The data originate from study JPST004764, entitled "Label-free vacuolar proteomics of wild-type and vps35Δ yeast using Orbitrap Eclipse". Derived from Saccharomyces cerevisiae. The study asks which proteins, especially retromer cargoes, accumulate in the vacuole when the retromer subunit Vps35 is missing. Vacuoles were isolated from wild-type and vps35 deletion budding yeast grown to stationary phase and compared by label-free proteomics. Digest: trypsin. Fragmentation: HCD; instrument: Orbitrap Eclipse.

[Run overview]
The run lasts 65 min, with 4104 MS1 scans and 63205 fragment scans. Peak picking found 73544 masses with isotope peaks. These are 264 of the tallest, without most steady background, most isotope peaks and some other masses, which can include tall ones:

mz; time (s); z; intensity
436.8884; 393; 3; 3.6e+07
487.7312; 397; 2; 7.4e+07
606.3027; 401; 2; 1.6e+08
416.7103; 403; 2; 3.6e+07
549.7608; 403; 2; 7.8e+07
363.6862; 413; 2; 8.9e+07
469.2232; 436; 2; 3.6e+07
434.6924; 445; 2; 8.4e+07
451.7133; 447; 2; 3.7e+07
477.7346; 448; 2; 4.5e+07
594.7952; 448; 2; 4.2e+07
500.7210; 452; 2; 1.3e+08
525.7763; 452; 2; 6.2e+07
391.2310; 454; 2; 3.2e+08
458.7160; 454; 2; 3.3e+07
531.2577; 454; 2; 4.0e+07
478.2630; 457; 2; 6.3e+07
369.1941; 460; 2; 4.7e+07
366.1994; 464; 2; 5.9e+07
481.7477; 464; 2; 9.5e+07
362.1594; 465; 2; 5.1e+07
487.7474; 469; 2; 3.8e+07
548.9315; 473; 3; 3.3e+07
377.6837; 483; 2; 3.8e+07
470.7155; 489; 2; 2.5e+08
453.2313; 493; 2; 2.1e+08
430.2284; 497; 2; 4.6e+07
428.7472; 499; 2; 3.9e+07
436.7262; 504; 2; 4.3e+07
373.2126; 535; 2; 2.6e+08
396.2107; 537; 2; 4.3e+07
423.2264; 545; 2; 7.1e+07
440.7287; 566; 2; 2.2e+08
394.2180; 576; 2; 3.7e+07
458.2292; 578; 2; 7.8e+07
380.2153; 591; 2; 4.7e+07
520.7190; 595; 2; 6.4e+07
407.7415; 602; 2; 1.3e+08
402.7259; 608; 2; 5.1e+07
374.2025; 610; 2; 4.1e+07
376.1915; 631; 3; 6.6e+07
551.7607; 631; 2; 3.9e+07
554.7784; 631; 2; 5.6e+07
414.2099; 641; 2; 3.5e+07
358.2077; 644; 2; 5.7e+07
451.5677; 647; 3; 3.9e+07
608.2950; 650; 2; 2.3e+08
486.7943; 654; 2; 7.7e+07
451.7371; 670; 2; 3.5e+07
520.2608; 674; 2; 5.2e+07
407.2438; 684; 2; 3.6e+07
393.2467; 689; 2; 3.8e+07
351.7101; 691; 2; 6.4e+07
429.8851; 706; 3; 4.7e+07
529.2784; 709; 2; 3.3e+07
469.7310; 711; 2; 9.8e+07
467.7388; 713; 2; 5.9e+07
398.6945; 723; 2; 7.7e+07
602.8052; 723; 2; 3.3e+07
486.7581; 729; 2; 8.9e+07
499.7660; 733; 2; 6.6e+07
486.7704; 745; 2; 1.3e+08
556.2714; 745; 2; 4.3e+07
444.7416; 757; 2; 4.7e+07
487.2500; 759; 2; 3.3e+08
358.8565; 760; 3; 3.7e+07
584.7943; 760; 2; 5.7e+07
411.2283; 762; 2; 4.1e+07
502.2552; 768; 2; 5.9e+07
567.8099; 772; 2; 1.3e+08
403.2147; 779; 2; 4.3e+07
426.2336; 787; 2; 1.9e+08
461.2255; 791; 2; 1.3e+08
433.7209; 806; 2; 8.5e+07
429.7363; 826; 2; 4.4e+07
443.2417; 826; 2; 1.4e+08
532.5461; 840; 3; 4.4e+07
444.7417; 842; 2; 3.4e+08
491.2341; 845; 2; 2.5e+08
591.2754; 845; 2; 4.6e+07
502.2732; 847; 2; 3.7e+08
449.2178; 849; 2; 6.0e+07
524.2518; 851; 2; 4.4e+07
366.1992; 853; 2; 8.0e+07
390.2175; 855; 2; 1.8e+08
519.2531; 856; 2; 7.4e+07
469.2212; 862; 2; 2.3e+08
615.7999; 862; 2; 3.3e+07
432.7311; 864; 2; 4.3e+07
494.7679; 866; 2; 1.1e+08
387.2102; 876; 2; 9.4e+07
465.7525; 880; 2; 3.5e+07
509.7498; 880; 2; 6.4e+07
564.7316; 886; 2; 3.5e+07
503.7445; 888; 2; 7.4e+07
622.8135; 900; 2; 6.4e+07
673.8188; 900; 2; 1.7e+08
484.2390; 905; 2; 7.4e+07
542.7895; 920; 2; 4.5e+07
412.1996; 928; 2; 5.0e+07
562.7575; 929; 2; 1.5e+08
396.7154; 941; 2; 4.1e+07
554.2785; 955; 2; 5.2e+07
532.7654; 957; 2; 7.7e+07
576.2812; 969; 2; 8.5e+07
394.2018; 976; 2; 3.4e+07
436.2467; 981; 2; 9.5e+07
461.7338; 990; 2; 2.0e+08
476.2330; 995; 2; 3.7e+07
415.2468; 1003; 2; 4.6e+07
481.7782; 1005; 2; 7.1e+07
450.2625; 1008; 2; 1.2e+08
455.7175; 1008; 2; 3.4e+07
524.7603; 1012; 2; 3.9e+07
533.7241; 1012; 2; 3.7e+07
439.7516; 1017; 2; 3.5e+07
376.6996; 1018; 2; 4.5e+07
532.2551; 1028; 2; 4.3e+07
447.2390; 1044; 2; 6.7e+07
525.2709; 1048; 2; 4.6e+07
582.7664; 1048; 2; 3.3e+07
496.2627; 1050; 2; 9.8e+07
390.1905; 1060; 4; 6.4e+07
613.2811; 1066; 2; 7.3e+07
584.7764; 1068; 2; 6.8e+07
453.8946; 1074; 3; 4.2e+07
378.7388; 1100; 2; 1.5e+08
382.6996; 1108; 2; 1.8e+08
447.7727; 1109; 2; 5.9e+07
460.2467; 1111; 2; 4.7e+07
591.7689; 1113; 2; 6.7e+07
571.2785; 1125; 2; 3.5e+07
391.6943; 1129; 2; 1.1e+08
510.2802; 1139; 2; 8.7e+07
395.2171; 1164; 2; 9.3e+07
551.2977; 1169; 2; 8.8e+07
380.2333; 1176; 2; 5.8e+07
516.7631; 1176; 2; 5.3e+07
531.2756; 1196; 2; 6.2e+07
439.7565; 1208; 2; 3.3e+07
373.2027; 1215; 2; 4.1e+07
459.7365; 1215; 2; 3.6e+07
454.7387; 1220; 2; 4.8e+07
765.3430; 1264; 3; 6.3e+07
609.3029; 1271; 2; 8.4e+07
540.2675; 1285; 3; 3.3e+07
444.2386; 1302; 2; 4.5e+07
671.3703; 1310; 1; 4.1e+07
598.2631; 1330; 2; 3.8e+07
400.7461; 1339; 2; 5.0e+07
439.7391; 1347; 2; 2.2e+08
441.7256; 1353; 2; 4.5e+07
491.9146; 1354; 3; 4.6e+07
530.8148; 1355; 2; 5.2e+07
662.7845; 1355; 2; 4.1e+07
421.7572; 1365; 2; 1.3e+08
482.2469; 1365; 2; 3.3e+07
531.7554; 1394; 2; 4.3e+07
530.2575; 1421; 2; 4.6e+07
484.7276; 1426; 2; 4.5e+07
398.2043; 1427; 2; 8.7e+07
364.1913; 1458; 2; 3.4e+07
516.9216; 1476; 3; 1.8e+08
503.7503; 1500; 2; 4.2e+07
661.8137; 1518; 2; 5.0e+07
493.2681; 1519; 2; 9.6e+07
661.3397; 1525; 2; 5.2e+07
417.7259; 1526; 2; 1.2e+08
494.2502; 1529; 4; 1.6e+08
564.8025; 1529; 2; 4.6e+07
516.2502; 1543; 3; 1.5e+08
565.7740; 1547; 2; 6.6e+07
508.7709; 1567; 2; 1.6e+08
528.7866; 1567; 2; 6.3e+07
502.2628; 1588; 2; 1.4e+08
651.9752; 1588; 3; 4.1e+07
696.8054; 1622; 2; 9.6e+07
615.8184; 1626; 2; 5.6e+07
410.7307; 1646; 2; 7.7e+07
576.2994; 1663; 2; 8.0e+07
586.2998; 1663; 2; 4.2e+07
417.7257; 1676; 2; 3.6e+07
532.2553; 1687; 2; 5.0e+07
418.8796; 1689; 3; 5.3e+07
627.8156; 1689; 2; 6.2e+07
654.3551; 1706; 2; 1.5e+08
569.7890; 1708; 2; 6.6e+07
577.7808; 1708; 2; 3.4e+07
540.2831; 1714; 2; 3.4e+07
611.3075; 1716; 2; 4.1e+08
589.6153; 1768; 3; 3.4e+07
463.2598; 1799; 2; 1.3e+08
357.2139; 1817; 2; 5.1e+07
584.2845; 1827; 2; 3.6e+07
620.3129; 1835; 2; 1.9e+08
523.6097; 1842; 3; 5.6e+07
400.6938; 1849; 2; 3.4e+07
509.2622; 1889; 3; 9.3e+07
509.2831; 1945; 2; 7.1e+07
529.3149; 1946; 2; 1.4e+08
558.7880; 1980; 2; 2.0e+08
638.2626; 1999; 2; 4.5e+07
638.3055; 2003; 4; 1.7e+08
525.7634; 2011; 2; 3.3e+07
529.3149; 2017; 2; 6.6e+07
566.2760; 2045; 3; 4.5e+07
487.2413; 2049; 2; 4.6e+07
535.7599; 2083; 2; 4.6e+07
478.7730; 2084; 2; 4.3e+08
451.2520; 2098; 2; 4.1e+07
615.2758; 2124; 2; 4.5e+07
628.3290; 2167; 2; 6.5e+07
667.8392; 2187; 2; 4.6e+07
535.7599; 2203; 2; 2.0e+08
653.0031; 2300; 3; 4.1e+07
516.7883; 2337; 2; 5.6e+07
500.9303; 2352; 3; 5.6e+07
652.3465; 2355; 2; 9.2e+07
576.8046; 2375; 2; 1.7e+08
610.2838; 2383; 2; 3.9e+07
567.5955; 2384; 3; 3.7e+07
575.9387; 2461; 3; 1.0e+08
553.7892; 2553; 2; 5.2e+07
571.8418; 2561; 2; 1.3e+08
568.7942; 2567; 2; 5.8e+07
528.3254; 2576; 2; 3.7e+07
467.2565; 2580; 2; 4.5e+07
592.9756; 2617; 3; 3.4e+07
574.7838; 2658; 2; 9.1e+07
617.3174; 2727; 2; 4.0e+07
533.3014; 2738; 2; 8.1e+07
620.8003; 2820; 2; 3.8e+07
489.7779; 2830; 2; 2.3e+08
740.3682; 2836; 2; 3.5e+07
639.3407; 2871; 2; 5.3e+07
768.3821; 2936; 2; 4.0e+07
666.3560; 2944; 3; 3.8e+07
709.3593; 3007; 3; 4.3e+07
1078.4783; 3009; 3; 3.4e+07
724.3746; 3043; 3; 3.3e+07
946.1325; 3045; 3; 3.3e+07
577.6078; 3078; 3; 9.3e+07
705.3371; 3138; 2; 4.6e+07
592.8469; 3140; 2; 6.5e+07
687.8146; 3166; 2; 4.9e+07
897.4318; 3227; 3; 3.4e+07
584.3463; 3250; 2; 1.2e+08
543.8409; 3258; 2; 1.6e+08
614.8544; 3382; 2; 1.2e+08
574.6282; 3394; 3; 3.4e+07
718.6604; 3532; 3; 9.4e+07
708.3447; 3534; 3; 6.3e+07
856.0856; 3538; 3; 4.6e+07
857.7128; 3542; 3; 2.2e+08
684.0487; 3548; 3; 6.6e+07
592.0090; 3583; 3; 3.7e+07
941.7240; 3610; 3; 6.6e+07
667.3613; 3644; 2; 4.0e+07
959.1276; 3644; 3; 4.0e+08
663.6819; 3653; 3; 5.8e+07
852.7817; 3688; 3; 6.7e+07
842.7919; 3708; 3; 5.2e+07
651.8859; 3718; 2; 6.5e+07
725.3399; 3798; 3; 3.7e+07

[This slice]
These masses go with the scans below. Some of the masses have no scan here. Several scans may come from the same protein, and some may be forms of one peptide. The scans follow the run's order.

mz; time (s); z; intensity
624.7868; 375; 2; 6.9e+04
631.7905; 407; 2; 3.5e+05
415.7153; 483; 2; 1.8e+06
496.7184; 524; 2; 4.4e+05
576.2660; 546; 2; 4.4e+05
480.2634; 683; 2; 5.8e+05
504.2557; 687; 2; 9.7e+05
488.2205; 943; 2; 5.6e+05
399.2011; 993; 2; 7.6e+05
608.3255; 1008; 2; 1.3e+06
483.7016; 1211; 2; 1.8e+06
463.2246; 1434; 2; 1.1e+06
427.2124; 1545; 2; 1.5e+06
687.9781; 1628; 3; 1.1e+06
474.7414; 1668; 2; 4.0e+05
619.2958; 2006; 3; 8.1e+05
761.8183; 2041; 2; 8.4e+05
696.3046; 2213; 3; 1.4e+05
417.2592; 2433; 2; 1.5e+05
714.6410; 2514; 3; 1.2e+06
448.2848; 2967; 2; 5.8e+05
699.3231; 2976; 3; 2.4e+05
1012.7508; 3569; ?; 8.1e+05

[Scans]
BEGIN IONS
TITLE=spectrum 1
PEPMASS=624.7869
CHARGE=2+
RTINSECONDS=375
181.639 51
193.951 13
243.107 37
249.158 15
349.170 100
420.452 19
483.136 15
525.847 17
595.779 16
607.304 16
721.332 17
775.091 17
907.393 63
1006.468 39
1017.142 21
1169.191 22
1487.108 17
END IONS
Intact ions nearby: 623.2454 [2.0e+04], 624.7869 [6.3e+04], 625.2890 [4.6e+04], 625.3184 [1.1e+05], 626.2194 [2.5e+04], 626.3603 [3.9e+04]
Matched peaks:
| m/z | ion |
|---|---|
| 721.33 | y6 |
| 907.39 | y8 |
| 1006.47 | y9 |
| 243.11 | b2 |
Proposed sequence: NQVGEEETSQK
Confidence in the match: 0.90
Next best: -
Protein: Signal recognition particle subunit SRP54 (SRP54, P20424)

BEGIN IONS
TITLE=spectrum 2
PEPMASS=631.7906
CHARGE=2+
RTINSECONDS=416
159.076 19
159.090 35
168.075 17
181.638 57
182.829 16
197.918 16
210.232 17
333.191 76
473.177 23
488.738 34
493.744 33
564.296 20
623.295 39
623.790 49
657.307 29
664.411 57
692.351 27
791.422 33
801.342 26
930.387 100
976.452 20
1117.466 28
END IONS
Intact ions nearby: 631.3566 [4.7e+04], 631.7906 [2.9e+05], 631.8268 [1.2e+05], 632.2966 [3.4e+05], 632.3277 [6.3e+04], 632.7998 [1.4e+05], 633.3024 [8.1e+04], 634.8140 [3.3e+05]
Matched peaks:
| m/z | ion |
|---|---|
| 333.19 | y2 |
| 657.31 | b5 |
| 801.34 | b7 |
| 930.39 | b8 |
| 159.09 | immonium W |
Proposed sequence: NRQEESGEWK
Confidence in the match: 0.60
Next best: -
Protein: Lanosterol synthase ERG7 (ERG7, P38604), if the peptide is right

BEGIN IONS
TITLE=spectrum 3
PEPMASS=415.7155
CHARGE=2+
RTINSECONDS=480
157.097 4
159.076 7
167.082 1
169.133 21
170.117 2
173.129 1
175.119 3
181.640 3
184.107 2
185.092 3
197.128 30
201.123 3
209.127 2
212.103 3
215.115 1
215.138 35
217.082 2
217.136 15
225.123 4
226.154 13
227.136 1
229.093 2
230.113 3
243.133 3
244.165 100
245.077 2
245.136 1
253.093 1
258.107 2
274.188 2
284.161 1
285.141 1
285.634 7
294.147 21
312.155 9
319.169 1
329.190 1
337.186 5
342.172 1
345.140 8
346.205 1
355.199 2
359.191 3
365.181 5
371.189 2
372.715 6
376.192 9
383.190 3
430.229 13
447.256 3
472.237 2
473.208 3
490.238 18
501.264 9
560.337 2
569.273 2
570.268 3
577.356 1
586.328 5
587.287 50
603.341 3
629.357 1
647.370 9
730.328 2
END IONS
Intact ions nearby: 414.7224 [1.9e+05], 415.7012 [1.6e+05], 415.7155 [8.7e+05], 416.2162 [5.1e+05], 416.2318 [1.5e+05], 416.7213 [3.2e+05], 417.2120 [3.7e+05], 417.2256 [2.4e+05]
Matched peaks:
| m/z | ion |
|---|---|
| 244.17 | y2 |
| 359.19 | y3 |
| 430.23 | y4 |
| 501.26 | y5 |
| 243.13 | b2 |
| 472.24 | b5 |
| 226.15 | y2-H2O |
| 227.14 | y2-NH3 |
| 225.12 | b2-H2O |
| 312.16 | b3-H2O |
| 383.19 | b4-H2O |
| 215.14 | a2 |
| 212.10 | SAA-H2O internal |
| 230.11 | SAA internal |
| 258.11 | AAD internal |
| 345.14 | SAAD internal |
Proposed sequence: EISAADPK
Confidence in the match: 0.85
Next best: -
Protein: Monothiol glutaredoxin-4 (GRX4, P32642)
Looks chimeric with: LMPNGGSR (2+), giving y1 175.12, y3 319.17, y4 376.19, y5 490.24, b6 570.27, y6 587.29

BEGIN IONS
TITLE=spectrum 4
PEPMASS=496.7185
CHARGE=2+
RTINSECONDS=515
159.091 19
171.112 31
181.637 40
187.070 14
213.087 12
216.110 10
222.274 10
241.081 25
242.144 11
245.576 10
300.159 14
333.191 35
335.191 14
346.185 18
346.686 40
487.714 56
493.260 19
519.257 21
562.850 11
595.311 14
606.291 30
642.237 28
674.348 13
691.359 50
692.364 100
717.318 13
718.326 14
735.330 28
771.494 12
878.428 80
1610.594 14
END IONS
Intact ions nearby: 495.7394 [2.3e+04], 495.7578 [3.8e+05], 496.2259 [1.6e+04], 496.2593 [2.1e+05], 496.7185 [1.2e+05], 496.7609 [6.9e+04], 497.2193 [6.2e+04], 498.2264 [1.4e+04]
Matched peaks:
| m/z | ion |
|---|---|
| 333.19 | y2 |
| 519.26 | y4 |
| 606.29 | y5 |
| 735.33 | y6 |
| 717.32 | y6-H2O |
| 241.08 | b2-NH3 |
| 642.24 | b6-H2O |
| 487.71 | precursor-H2O++ |
| 159.09 | immonium W |
Proposed sequence: QEESGEWK
Confidence in the match: 0.95
Next best: -
Protein: Lanosterol synthase ERG7 (ERG7, P38604)

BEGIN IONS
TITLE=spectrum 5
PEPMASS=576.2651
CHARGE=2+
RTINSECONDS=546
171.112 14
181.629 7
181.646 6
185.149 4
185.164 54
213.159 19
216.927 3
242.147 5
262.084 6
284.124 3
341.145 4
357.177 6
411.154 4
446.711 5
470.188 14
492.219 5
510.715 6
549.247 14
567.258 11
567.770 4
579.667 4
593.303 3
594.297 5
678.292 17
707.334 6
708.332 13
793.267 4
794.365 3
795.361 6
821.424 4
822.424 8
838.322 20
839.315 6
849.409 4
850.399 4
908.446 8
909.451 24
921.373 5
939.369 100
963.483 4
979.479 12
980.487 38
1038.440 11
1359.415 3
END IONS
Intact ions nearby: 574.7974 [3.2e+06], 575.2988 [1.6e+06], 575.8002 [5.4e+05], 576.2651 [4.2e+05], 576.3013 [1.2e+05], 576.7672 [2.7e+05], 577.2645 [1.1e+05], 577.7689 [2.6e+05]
Matched peaks:
| m/z | ion |
|---|---|
| 549.25 | y5 |
| 678.29 | y6 |
| 838.32 | y7 |
| 939.37 | y8 |
| 470.19 | y8++ |
| 1038.44 | y9 |
| 213.16 | b2 |
| 411.15 | y7-NH3++ |
| 510.72 | y9-H2O++ |
| 185.16 | a2 |
| 567.26 | precursor-H2O++ |
| 262.08 | TC[Carbamidomethyl] internal |
Proposed sequence: LVTC[Carbamidomethyl]EGSEEK
Confidence in the match: 0.99
Next best: -
Protein: Signal recognition particle subunit SRP54 (SRP54, P20424)

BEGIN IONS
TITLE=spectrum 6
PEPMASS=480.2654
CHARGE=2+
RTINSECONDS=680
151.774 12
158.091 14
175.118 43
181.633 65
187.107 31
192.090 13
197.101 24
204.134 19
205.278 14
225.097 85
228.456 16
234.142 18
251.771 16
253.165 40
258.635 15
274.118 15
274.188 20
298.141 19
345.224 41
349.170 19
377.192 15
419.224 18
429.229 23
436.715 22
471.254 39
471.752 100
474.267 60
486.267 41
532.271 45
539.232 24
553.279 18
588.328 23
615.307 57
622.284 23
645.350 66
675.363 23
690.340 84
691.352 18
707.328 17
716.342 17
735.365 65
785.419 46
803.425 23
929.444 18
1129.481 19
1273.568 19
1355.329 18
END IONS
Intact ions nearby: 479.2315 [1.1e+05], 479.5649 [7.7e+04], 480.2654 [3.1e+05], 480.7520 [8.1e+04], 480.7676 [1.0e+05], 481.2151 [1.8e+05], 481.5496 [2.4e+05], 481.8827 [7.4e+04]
Matched peaks:
| m/z | ion |
|---|---|
| 175.12 | y1 |
| 345.22 | y3 |
| 474.27 | y4 |
| 690.34 | y6 |
| 486.27 | b4 |
| 615.31 | b5 |
| 785.42 | b7 |
| 158.09 | y1-NH3 |
| 253.17 | b2-NH3 |
| 471.75 | precursor-NH3++ |
Proposed sequence: LRTDELGR
Confidence in the match: 0.95
Next best: -
Protein: Lanosterol synthase ERG7 (ERG7, P38604)

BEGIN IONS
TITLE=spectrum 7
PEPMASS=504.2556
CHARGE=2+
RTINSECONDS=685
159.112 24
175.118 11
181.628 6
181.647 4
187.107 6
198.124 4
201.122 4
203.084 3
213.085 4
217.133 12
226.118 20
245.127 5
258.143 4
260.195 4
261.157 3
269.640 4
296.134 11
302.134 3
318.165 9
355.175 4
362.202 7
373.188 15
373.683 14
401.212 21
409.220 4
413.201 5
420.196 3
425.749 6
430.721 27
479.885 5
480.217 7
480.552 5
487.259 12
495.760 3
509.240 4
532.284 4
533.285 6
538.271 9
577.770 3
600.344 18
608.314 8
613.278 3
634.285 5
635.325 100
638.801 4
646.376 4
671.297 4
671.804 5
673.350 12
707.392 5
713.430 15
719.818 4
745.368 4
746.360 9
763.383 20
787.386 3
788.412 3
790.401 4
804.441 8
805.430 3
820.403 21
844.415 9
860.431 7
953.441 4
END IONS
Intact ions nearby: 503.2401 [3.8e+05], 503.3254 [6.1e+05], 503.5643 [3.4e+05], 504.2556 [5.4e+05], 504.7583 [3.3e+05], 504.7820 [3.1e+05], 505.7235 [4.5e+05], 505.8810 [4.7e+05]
Matched peaks:
| m/z | ion |
|---|---|
| 175.12 | y1 |
| 401.21 | y3 |
| 538.27 | y4 |
| 269.64 | y4++ |
| 635.33 | y5 |
| 318.17 | y5++ |
| 763.38 | y6 |
| 860.43 | y7 |
| 430.72 | y7++ |
| 245.13 | b2 |
| 373.19 | b3 |
| 745.37 | y6-H2O |
| 746.36 | y6-NH3 |
| 373.68 | y6-NH3++ |
| 355.18 | b3-H2O |
| 217.13 | a2 |
| 198.12 | PQ-CO internal |
| 226.12 | PQ internal |
Proposed sequence: FPQPHPER
Confidence in the match: 0.99
Next best: -
Protein: Lanosterol synthase ERG7 (ERG7, P38604)

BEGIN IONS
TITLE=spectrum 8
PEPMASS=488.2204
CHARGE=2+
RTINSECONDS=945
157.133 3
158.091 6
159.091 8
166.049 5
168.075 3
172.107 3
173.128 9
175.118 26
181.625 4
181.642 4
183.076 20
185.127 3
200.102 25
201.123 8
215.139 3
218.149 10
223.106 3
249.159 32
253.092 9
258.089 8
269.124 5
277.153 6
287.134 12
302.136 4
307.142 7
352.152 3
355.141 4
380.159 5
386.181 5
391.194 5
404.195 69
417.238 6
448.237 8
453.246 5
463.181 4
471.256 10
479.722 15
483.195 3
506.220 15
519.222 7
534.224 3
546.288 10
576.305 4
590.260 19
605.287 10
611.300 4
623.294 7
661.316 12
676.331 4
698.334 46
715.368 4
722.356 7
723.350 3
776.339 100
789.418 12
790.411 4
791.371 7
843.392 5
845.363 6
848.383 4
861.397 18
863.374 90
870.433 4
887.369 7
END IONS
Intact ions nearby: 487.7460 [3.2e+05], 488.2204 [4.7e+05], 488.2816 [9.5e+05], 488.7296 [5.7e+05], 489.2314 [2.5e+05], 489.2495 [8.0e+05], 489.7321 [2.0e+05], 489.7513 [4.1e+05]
Matched peaks:
| m/z | ion |
|---|---|
| 307.14 | y2 |
| 404.20 | y3 |
| 519.22 | y4 |
| 590.26 | y5 |
| 776.34 | y6 |
| 200.10 | b2 |
| 386.18 | b3 |
| 380.16 | y6-NH3++ |
| 887.37 | y7-NH3 |
| 183.08 | b2-NH3 |
| 172.11 | a2 |
| 159.09 | immonium W |
Proposed sequence: AQWADPC[Carbamidomethyl]K
Confidence in the match: 0.99
Next best: -
Protein: Monothiol glutaredoxin-4 (GRX4, P32642)

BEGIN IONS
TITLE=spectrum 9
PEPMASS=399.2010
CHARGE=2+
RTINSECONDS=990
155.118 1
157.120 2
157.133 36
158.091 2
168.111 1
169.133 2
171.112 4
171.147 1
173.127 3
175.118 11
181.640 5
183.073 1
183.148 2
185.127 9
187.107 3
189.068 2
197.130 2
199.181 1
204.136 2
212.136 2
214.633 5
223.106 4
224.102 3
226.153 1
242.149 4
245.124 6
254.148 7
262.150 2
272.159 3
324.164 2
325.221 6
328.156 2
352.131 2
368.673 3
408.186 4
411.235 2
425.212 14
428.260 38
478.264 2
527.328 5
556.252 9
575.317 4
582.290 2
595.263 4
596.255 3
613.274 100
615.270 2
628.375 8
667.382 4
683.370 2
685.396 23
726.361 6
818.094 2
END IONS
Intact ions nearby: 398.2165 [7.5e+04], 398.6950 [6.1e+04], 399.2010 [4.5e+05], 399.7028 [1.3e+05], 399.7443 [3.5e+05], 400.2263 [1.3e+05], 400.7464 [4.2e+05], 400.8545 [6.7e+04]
Matched peaks:
| m/z | ion |
|---|---|
| 175.12 | y1 |
| 262.15 | y2 |
| 425.21 | y3 |
| 556.25 | y4 |
| 613.27 | y5 |
| 726.36 | y6 |
| 185.13 | b2 |
| 242.15 | b3 |
| 158.09 | y1-NH3 |
| 245.12 | y2-NH3 |
| 408.19 | y3-NH3 |
| 595.26 | y5-H2O |
| 157.13 | a2 |
| 171.11 | LG internal |
| 189.07 | GM internal |
| 352.13 | GMY internal |
Proposed sequence: ALGMYSR
Confidence in the match: 0.99
Next best: -
Protein: Lanosterol synthase ERG7 (ERG7, P38604)

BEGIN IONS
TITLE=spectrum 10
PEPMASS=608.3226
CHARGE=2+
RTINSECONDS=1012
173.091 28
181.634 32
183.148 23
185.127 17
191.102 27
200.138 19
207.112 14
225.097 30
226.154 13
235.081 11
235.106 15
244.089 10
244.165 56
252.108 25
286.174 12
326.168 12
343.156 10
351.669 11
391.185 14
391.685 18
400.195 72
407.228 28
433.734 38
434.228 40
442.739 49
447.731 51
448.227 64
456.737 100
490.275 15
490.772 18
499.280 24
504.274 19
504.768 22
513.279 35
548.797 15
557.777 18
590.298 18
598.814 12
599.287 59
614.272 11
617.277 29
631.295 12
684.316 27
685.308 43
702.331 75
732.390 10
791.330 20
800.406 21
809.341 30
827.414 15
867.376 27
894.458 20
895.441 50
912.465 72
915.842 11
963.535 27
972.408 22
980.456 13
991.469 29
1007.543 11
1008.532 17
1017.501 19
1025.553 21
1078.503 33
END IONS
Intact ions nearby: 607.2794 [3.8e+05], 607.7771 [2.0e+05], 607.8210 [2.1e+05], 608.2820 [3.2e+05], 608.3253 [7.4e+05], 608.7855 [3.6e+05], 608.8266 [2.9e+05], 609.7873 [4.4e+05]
Matched peaks: -
Proposed sequence: unidentified
Several fragments fit a peptide of similar m/z: HSDGSPLDYPK (2+), giving b2 225.10, y2 244.17, y3 407.23, y6 732.39, b8 809.34, b9 972.41, y9 991.47, y10 1078.50

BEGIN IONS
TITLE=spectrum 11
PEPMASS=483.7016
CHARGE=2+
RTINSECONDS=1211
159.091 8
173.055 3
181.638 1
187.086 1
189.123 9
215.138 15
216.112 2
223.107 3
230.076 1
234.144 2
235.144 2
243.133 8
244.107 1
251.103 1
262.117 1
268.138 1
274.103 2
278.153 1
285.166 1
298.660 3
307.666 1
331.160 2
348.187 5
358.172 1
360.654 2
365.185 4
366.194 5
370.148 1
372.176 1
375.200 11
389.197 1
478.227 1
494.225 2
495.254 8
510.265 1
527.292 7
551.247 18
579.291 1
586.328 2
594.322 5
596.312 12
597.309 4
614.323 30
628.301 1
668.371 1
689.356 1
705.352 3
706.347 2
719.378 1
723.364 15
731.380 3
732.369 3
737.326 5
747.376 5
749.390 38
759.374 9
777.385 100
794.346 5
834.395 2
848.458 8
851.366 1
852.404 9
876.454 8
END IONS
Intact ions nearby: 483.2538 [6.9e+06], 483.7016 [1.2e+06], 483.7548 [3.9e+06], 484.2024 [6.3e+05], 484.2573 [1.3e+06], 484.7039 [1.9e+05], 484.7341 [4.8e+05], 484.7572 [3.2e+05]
Matched peaks:
| m/z | ion |
|---|---|
| 278.15 | y2 |
| 365.19 | y3 |
| 494.23 | y4 |
| 551.25 | y5 |
| 737.33 | y6 |
| 794.35 | y7 |
| 851.37 | y8 |
| 173.06 | b2 |
| 230.08 | b3 |
| 360.65 | y6-NH3++ |
| 159.09 | immonium W |
Proposed sequence: DGGWGESMK
Confidence in the match: 0.90
Next best: -
Protein: Lanosterol synthase ERG7 (ERG7, P38604)
Looks chimeric with: LEEVFNSK (2+), giving y2 234.14, b2 243.13, y3 348.19, b3 372.18, y4 495.25, y5 594.32, y6 723.36, y7 852.40

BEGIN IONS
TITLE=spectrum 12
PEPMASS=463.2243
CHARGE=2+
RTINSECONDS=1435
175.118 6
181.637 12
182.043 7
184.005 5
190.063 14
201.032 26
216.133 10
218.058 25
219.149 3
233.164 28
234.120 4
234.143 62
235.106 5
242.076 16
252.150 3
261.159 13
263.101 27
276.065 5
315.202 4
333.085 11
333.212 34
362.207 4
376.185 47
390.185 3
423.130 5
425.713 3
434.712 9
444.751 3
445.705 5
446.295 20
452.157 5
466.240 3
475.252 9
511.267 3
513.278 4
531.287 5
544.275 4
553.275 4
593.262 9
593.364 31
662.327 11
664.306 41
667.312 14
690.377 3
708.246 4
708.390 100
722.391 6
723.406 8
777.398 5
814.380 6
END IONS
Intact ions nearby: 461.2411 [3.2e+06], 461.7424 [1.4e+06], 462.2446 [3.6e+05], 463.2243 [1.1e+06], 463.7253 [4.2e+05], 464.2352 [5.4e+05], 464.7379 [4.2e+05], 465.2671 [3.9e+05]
Matched peaks:
| m/z | ion |
|---|---|
| 234.14 | y2 |
| 333.21 | y3 |
| 446.30 | y4 |
| 593.36 | y5 |
| 708.39 | y6 |
| 434.71 | y7++ |
| 218.06 | b2 |
| 333.09 | b3 |
| 216.13 | y2-H2O |
| 315.20 | y3-H2O |
| 690.38 | y6-H2O |
| 425.71 | y7-H2O++ |
| 190.06 | a2 |
| 233.16 | FL-CO internal |
| 235.11 | DF-CO internal |
| 261.16 | FL internal |
| 263.10 | DF internal |
| 276.07 | C[Carbamidomethyl]D internal |
| 376.19 | DFL internal |
| 423.13 | C[Carbamidomethyl]DF internal |
| 475.25 | DFLV internal |
Proposed sequence: GC[Carbamidomethyl]DFLVSK
Confidence in the match: 0.99
Next best: -
Protein: Lanosterol synthase ERG7 (ERG7, P38604)

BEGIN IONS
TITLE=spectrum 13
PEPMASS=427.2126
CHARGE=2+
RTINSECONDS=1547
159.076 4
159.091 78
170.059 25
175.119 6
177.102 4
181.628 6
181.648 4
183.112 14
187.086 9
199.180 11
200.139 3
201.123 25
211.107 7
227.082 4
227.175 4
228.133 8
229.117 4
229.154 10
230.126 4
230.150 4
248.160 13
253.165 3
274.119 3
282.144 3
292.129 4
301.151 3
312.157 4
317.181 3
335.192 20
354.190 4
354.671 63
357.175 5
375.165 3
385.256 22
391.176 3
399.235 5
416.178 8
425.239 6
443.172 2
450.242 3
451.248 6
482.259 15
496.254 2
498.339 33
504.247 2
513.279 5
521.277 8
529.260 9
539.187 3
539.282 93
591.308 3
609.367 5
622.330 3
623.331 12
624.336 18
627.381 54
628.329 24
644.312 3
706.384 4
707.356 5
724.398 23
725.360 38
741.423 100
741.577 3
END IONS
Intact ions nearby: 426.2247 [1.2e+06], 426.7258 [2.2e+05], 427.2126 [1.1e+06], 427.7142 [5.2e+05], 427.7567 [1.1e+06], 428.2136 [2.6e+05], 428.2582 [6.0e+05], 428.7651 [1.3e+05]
Matched peaks:
| m/z | ion |
|---|---|
| 248.16 | y2 |
| 335.19 | y3 |
| 482.26 | y4 |
| 539.28 | y5 |
| 725.36 | y6 |
| 230.15 | y2-H2O |
| 317.18 | y3-H2O |
| 521.28 | y5-H2O |
| 707.36 | y6-H2O |
| 354.67 | y6-NH3++ |
| 274.12 | GFS-H2O internal |
| 292.13 | GFS internal |
| 391.18 | WGF internal |
| 159.09 | immonium W |
Proposed sequence: GAWGFSTK
Confidence in the match: 0.99
Next best: -
Protein: Lanosterol synthase ERG7 (ERG7, P38604)

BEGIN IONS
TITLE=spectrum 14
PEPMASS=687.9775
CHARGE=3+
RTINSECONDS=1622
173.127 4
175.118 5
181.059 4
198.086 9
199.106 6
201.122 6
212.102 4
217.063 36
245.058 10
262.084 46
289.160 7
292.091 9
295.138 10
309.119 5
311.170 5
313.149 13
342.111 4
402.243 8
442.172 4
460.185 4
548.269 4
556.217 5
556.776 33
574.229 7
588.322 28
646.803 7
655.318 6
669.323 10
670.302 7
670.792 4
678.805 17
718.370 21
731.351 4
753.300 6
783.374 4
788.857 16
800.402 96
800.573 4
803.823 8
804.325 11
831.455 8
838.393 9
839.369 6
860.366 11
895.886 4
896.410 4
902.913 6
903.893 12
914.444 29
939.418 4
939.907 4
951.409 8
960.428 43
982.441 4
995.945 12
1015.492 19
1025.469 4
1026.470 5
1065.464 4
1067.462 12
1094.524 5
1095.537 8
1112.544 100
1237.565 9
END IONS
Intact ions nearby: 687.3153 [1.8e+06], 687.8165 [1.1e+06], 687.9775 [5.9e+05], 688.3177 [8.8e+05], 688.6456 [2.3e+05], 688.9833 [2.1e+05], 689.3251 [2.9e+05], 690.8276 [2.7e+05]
Matched peaks:
| m/z | ion |
|---|---|
| 175.12 | y1 |
| 289.16 | y2 |
| 402.24 | y3 |
| 588.32 | y4 |
| 800.40 | y6 |
| 914.44 | y7 |
| 1015.49 | y8 |
| 1112.54 | y9 |
| 556.78 | y9++ |
| 783.37 | y6-NH3 |
| 1094.52 | y9-H2O |
| 199.11 | PT internal |
| 212.10 | NP internal |
| 295.14 | NPT-H2O internal |
| 313.15 | NPT internal |
Proposed sequence: WSQM[Oxidation]RMNPTNPDWINR
Confidence in the match: 0.55
Next best: WSQMRM[Oxidation]NPTNPDWINR (0.35)
Protein: Transketolase 1 (TKL1, P23254)

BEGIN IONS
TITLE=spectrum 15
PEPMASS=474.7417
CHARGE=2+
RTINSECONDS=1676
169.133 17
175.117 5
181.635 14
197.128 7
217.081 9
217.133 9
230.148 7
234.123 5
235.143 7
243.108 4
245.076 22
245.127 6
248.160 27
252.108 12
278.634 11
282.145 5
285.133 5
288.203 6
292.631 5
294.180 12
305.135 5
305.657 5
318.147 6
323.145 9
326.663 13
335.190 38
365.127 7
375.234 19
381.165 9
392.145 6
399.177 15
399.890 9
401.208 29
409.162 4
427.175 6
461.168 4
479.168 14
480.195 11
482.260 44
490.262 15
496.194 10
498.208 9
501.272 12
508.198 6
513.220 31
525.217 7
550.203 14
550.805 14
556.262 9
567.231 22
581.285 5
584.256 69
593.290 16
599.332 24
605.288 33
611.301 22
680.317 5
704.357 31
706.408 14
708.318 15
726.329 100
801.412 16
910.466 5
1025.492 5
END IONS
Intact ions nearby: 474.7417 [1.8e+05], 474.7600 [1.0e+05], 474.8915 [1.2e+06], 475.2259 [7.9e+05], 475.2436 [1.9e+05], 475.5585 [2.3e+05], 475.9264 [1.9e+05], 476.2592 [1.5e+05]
Matched peaks: -
Proposed sequence: no reliable match
Several fragments fit a peptide of similar m/z: NFHNAIDEFSTK (3+), giving y2 248.16, y3 335.19, b3 399.18, y4 482.26, b4 513.22, b5 584.26, y5 611.30, y6 726.33

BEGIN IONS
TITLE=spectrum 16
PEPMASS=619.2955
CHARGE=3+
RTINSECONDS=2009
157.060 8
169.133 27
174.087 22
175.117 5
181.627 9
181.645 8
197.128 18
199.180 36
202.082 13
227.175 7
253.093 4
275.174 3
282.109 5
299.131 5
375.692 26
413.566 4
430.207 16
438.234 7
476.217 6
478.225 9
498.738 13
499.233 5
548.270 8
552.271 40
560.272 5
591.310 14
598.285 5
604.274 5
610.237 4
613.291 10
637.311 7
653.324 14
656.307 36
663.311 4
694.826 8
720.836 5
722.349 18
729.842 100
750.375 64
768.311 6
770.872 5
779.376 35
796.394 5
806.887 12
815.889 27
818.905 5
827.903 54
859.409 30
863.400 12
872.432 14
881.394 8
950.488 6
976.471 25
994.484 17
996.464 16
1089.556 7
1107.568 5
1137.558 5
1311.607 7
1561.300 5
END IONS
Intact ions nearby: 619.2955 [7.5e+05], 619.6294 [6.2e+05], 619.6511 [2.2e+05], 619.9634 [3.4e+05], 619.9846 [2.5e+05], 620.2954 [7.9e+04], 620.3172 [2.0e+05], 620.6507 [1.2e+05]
Matched peaks:
| m/z | ion |
|---|---|
| 175.12 | y1 |
| 478.23 | y4 |
| 591.31 | y5 |
| 722.35 | y6 |
| 859.41 | y7 |
| 430.21 | y7++ |
| 996.46 | y8 |
| 498.74 | y8++ |
| 548.27 | y9++ |
| 1311.61 | y11 |
| 656.31 | y11++ |
| 729.84 | y12++ |
| 779.38 | y13++ |
| 827.90 | y14++ |
| 552.27 | y14+++ |
| 202.08 | b2 |
| 299.13 | b3 |
| 604.27 | y10-NH3++ |
| 720.84 | y12-H2O++ |
| 282.11 | b3-NH3 |
| 174.09 | a2 |
| 613.29 | precursor-H2O+++ |
| 169.13 | PV-CO internal |
| 197.13 | PV internal |
| 560.27 | PVFSE internal |
Proposed sequence: NSPVFSEVHHMISSER
Confidence in the match: 0.99
Next best: -
Protein: Lanosterol synthase ERG7 (ERG7, P38604)

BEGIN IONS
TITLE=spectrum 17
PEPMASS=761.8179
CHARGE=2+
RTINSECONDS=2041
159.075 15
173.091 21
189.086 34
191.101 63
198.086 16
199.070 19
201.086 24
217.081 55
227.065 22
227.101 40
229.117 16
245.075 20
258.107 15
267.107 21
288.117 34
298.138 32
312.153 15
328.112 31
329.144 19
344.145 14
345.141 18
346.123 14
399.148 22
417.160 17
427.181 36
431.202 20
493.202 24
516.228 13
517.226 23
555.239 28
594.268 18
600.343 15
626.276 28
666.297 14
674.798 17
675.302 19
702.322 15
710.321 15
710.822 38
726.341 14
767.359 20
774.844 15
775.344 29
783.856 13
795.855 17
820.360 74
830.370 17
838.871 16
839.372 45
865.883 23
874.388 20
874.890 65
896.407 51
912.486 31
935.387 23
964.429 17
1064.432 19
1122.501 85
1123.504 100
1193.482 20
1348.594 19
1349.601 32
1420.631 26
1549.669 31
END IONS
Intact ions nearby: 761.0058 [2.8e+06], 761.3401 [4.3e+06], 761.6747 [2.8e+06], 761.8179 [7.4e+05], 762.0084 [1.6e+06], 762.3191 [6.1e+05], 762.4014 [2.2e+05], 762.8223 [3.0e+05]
Matched peaks:
| m/z | ion |
|---|---|
| 431.20 | y3 |
| 594.27 | y4 |
| 820.36 | y6 |
| 935.39 | y7 |
| 1064.43 | y8 |
| 1193.48 | y9 |
| 217.08 | b2 |
| 267.11 | y2-NH3 |
| 199.07 | b2-H2O |
| 312.15 | b3-H2O |
| 189.09 | a2 |
Proposed sequence: ESIEEDPEYFQH
Confidence in the match: 0.99
Next best: -
Protein: Monothiol glutaredoxin-4 (GRX4, P32642)

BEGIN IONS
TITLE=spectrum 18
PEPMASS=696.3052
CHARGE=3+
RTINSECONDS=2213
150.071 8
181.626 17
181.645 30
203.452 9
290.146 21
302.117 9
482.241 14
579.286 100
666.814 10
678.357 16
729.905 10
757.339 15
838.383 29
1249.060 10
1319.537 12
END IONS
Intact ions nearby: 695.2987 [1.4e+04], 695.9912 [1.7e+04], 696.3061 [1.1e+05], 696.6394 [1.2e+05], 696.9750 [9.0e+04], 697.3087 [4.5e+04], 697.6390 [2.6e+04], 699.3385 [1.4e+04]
Matched peaks:
| m/z | ion |
|---|---|
| 579.29 | y5 |
| 290.15 | y5++ |
| 678.36 | y6 |
| 838.38 | y7 |
| 757.34 | b6 |
Proposed sequence: FLC[Carbamidomethyl]HAQFDTEC[Carbamidomethyl]VPGSYR
Confidence in the match: 0.90
Next best: -
Protein: Lanosterol synthase ERG7 (ERG7, P38604)

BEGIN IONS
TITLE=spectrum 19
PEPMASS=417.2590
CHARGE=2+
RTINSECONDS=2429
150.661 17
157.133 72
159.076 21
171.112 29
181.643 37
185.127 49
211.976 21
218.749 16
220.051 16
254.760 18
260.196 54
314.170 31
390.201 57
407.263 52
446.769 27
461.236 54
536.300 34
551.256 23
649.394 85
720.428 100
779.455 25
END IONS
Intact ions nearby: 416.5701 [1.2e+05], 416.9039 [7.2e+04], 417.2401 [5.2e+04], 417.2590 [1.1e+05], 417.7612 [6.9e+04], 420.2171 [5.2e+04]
Matched peaks:
| m/z | ion |
|---|---|
| 260.20 | y2 |
| 407.26 | y3 |
| 536.30 | y4 |
| 649.39 | y5 |
| 720.43 | y6 |
| 185.13 | b2 |
| 157.13 | a2 |
| 314.17 | AIE internal |
| 390.20 | IEF internal |
| 461.24 | AIEF internal |
Proposed sequence: IAIEFIK
Confidence in the match: 0.99
Next best: -
Protein: Lanosterol synthase ERG7 (ERG7, P38604)

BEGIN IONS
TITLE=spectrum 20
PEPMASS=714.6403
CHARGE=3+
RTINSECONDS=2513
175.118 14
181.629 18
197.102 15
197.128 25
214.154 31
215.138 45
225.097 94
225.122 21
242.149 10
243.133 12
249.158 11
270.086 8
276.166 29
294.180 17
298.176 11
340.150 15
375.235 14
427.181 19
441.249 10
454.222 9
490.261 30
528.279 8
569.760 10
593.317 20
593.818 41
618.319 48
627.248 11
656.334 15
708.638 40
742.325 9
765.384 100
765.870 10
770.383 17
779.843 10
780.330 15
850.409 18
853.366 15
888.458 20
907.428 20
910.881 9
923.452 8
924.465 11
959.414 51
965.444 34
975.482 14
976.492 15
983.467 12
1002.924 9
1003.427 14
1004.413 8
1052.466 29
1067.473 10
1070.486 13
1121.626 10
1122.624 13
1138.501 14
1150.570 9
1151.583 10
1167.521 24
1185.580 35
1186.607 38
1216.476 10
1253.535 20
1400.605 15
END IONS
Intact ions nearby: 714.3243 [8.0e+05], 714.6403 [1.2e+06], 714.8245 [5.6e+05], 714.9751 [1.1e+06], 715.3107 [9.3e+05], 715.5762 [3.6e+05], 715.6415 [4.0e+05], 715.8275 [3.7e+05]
Matched peaks:
| m/z | ion |
|---|---|
| 294.18 | y2 |
| 441.25 | y3 |
| 528.28 | y4 |
| 656.33 | y6 |
| 770.38 | y7 |
| 907.43 | y8 |
| 454.22 | y8++ |
| 1067.47 | y9 |
| 1138.50 | y10 |
| 569.76 | y10++ |
| 1253.54 | y11 |
| 1400.61 | y12 |
| 779.84 | y14++ |
| 853.37 | y15++ |
| 910.88 | y16++ |
| 959.41 | y17++ |
| 1002.92 | y18++ |
| 225.10 | b2 |
| 742.33 | b7 |
| 1004.41 | b9 |
| 197.10 | a2 |
| 708.64 | precursor-H2O+++ |
| 1003.43 | y18++ iso1 |
Proposed sequence: HSPDFSAFDAC[Carbamidomethyl]HNGASFFK
Confidence in the match: 0.99
Next best: -
Protein: Lanosterol synthase ERG7 (ERG7, P38604)

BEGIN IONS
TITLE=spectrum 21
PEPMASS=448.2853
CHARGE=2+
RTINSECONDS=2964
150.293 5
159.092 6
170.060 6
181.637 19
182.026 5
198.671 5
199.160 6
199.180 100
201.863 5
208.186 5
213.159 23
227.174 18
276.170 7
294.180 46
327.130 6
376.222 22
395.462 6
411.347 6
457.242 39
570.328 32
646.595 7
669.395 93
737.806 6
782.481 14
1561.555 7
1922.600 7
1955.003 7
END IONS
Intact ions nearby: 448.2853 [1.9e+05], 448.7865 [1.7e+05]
Matched peaks:
| m/z | ion |
|---|---|
| 294.18 | y2 |
| 457.24 | y3 |
| 570.33 | y4 |
| 669.40 | y5 |
| 782.48 | y6 |
| 227.17 | b2 |
| 276.17 | y2-H2O |
| 199.18 | a2 |
| 213.16 | IV internal |
| 376.22 | VLY internal |
Proposed sequence: LIVLYFK
Confidence in the match: 0.99
Next best: -
Protein: Monothiol glutaredoxin-4 (GRX4, P32642)

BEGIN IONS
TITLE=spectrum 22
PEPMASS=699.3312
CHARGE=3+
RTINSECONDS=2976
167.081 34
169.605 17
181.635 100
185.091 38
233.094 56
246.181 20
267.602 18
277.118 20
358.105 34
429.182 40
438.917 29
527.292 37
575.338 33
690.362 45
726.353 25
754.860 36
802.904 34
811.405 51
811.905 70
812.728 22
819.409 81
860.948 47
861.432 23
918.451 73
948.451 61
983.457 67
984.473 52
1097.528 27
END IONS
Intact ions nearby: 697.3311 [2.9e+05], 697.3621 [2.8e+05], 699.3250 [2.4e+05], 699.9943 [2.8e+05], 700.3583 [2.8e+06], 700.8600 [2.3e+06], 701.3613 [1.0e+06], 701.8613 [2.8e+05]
Matched peaks:
| m/z | ion |
|---|---|
| 246.18 | y2 |
| 575.34 | y5 |
| 690.36 | y6 |
| 819.41 | y7 |
| 948.45 | y8 |
| 754.86 | y12++ |
| 811.41 | y13++ |
| 860.95 | y14++ |
| 918.45 | y15++ |
| 358.11 | b3-H2O |
| 726.35 | b6-H2O |
| 983.46 | b8-H2O |
| 233.09 | a2 |
| 277.12 | EF internal |
| 527.29 | LRQE internal |
| 811.91 | y13++ iso1 |
Proposed sequence: EMDVLRQEFEEDSLEVK
Confidence in the match: 0.99
Next best: -
Protein: Protein GCN20 (GCN20, P43535)

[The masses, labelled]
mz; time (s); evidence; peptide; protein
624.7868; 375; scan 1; NQVGEEETSQK; SRP54
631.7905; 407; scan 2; NRQEESGEWK (uncertain); ERG7, if the peptide is right
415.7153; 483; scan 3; EISAADPK; GRX4
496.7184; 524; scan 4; QEESGEWK; ERG7
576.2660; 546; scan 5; LVTC[Carbamidomethyl]EGSEEK; SRP54
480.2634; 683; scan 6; LRTDELGR; ERG7
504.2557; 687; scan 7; FPQPHPER; ERG7
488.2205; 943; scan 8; AQWADPC[Carbamidomethyl]K; GRX4
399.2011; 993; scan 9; ALGMYSR; ERG7
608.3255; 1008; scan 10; unknown; -
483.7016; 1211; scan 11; DGGWGESMK; ERG7
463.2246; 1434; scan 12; GC[Carbamidomethyl]DFLVSK; ERG7
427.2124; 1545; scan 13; GAWGFSTK; ERG7
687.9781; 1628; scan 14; WSQM[Oxidation]RMNPTNPDWINR (site uncertain); TKL1
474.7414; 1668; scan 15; unknown; -
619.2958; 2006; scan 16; NSPVFSEVHHMISSER; ERG7
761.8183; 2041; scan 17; ESIEEDPEYFQH; GRX4
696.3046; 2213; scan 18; FLC[Carbamidomethyl]HAQFDTEC[Carbamidomethyl]VPGSYR; ERG7
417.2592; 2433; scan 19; IAIEFIK; ERG7
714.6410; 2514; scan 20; HSPDFSAFDAC[Carbamidomethyl]HNGASFFK; ERG7
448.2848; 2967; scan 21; LIVLYFK; GRX4
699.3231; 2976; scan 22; EMDVLRQEFEEDSLEVK; GCN20
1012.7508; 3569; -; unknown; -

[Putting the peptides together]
- Scans 1 and 5: 2 peptides of Signal recognition particle subunit SRP54 (SRP54, P20424). These scans cover residues 91-100 and 369-379 of its 541 residues.
- Scans 3, 8, 17 and 21: 4 peptides of Monothiol glutaredoxin-4 (GRX4, P32642). These scans cover residues 24-38, 92-99 and 230-241 of its 244 residues.
- Scans 4, 6, 7, 9, 11, 12, 13, 16, 18, 19 and 20: 11 peptides of Lanosterol synthase ERG7 (ERG7, P38604). These scans cover residues 21-28, 57-64, 67-85, 420-436, 441-448, 470-485, 568-574, 618-625, 629-637, 684-691 and 718-724 of its 731 residues. Scan 2 may belong here too.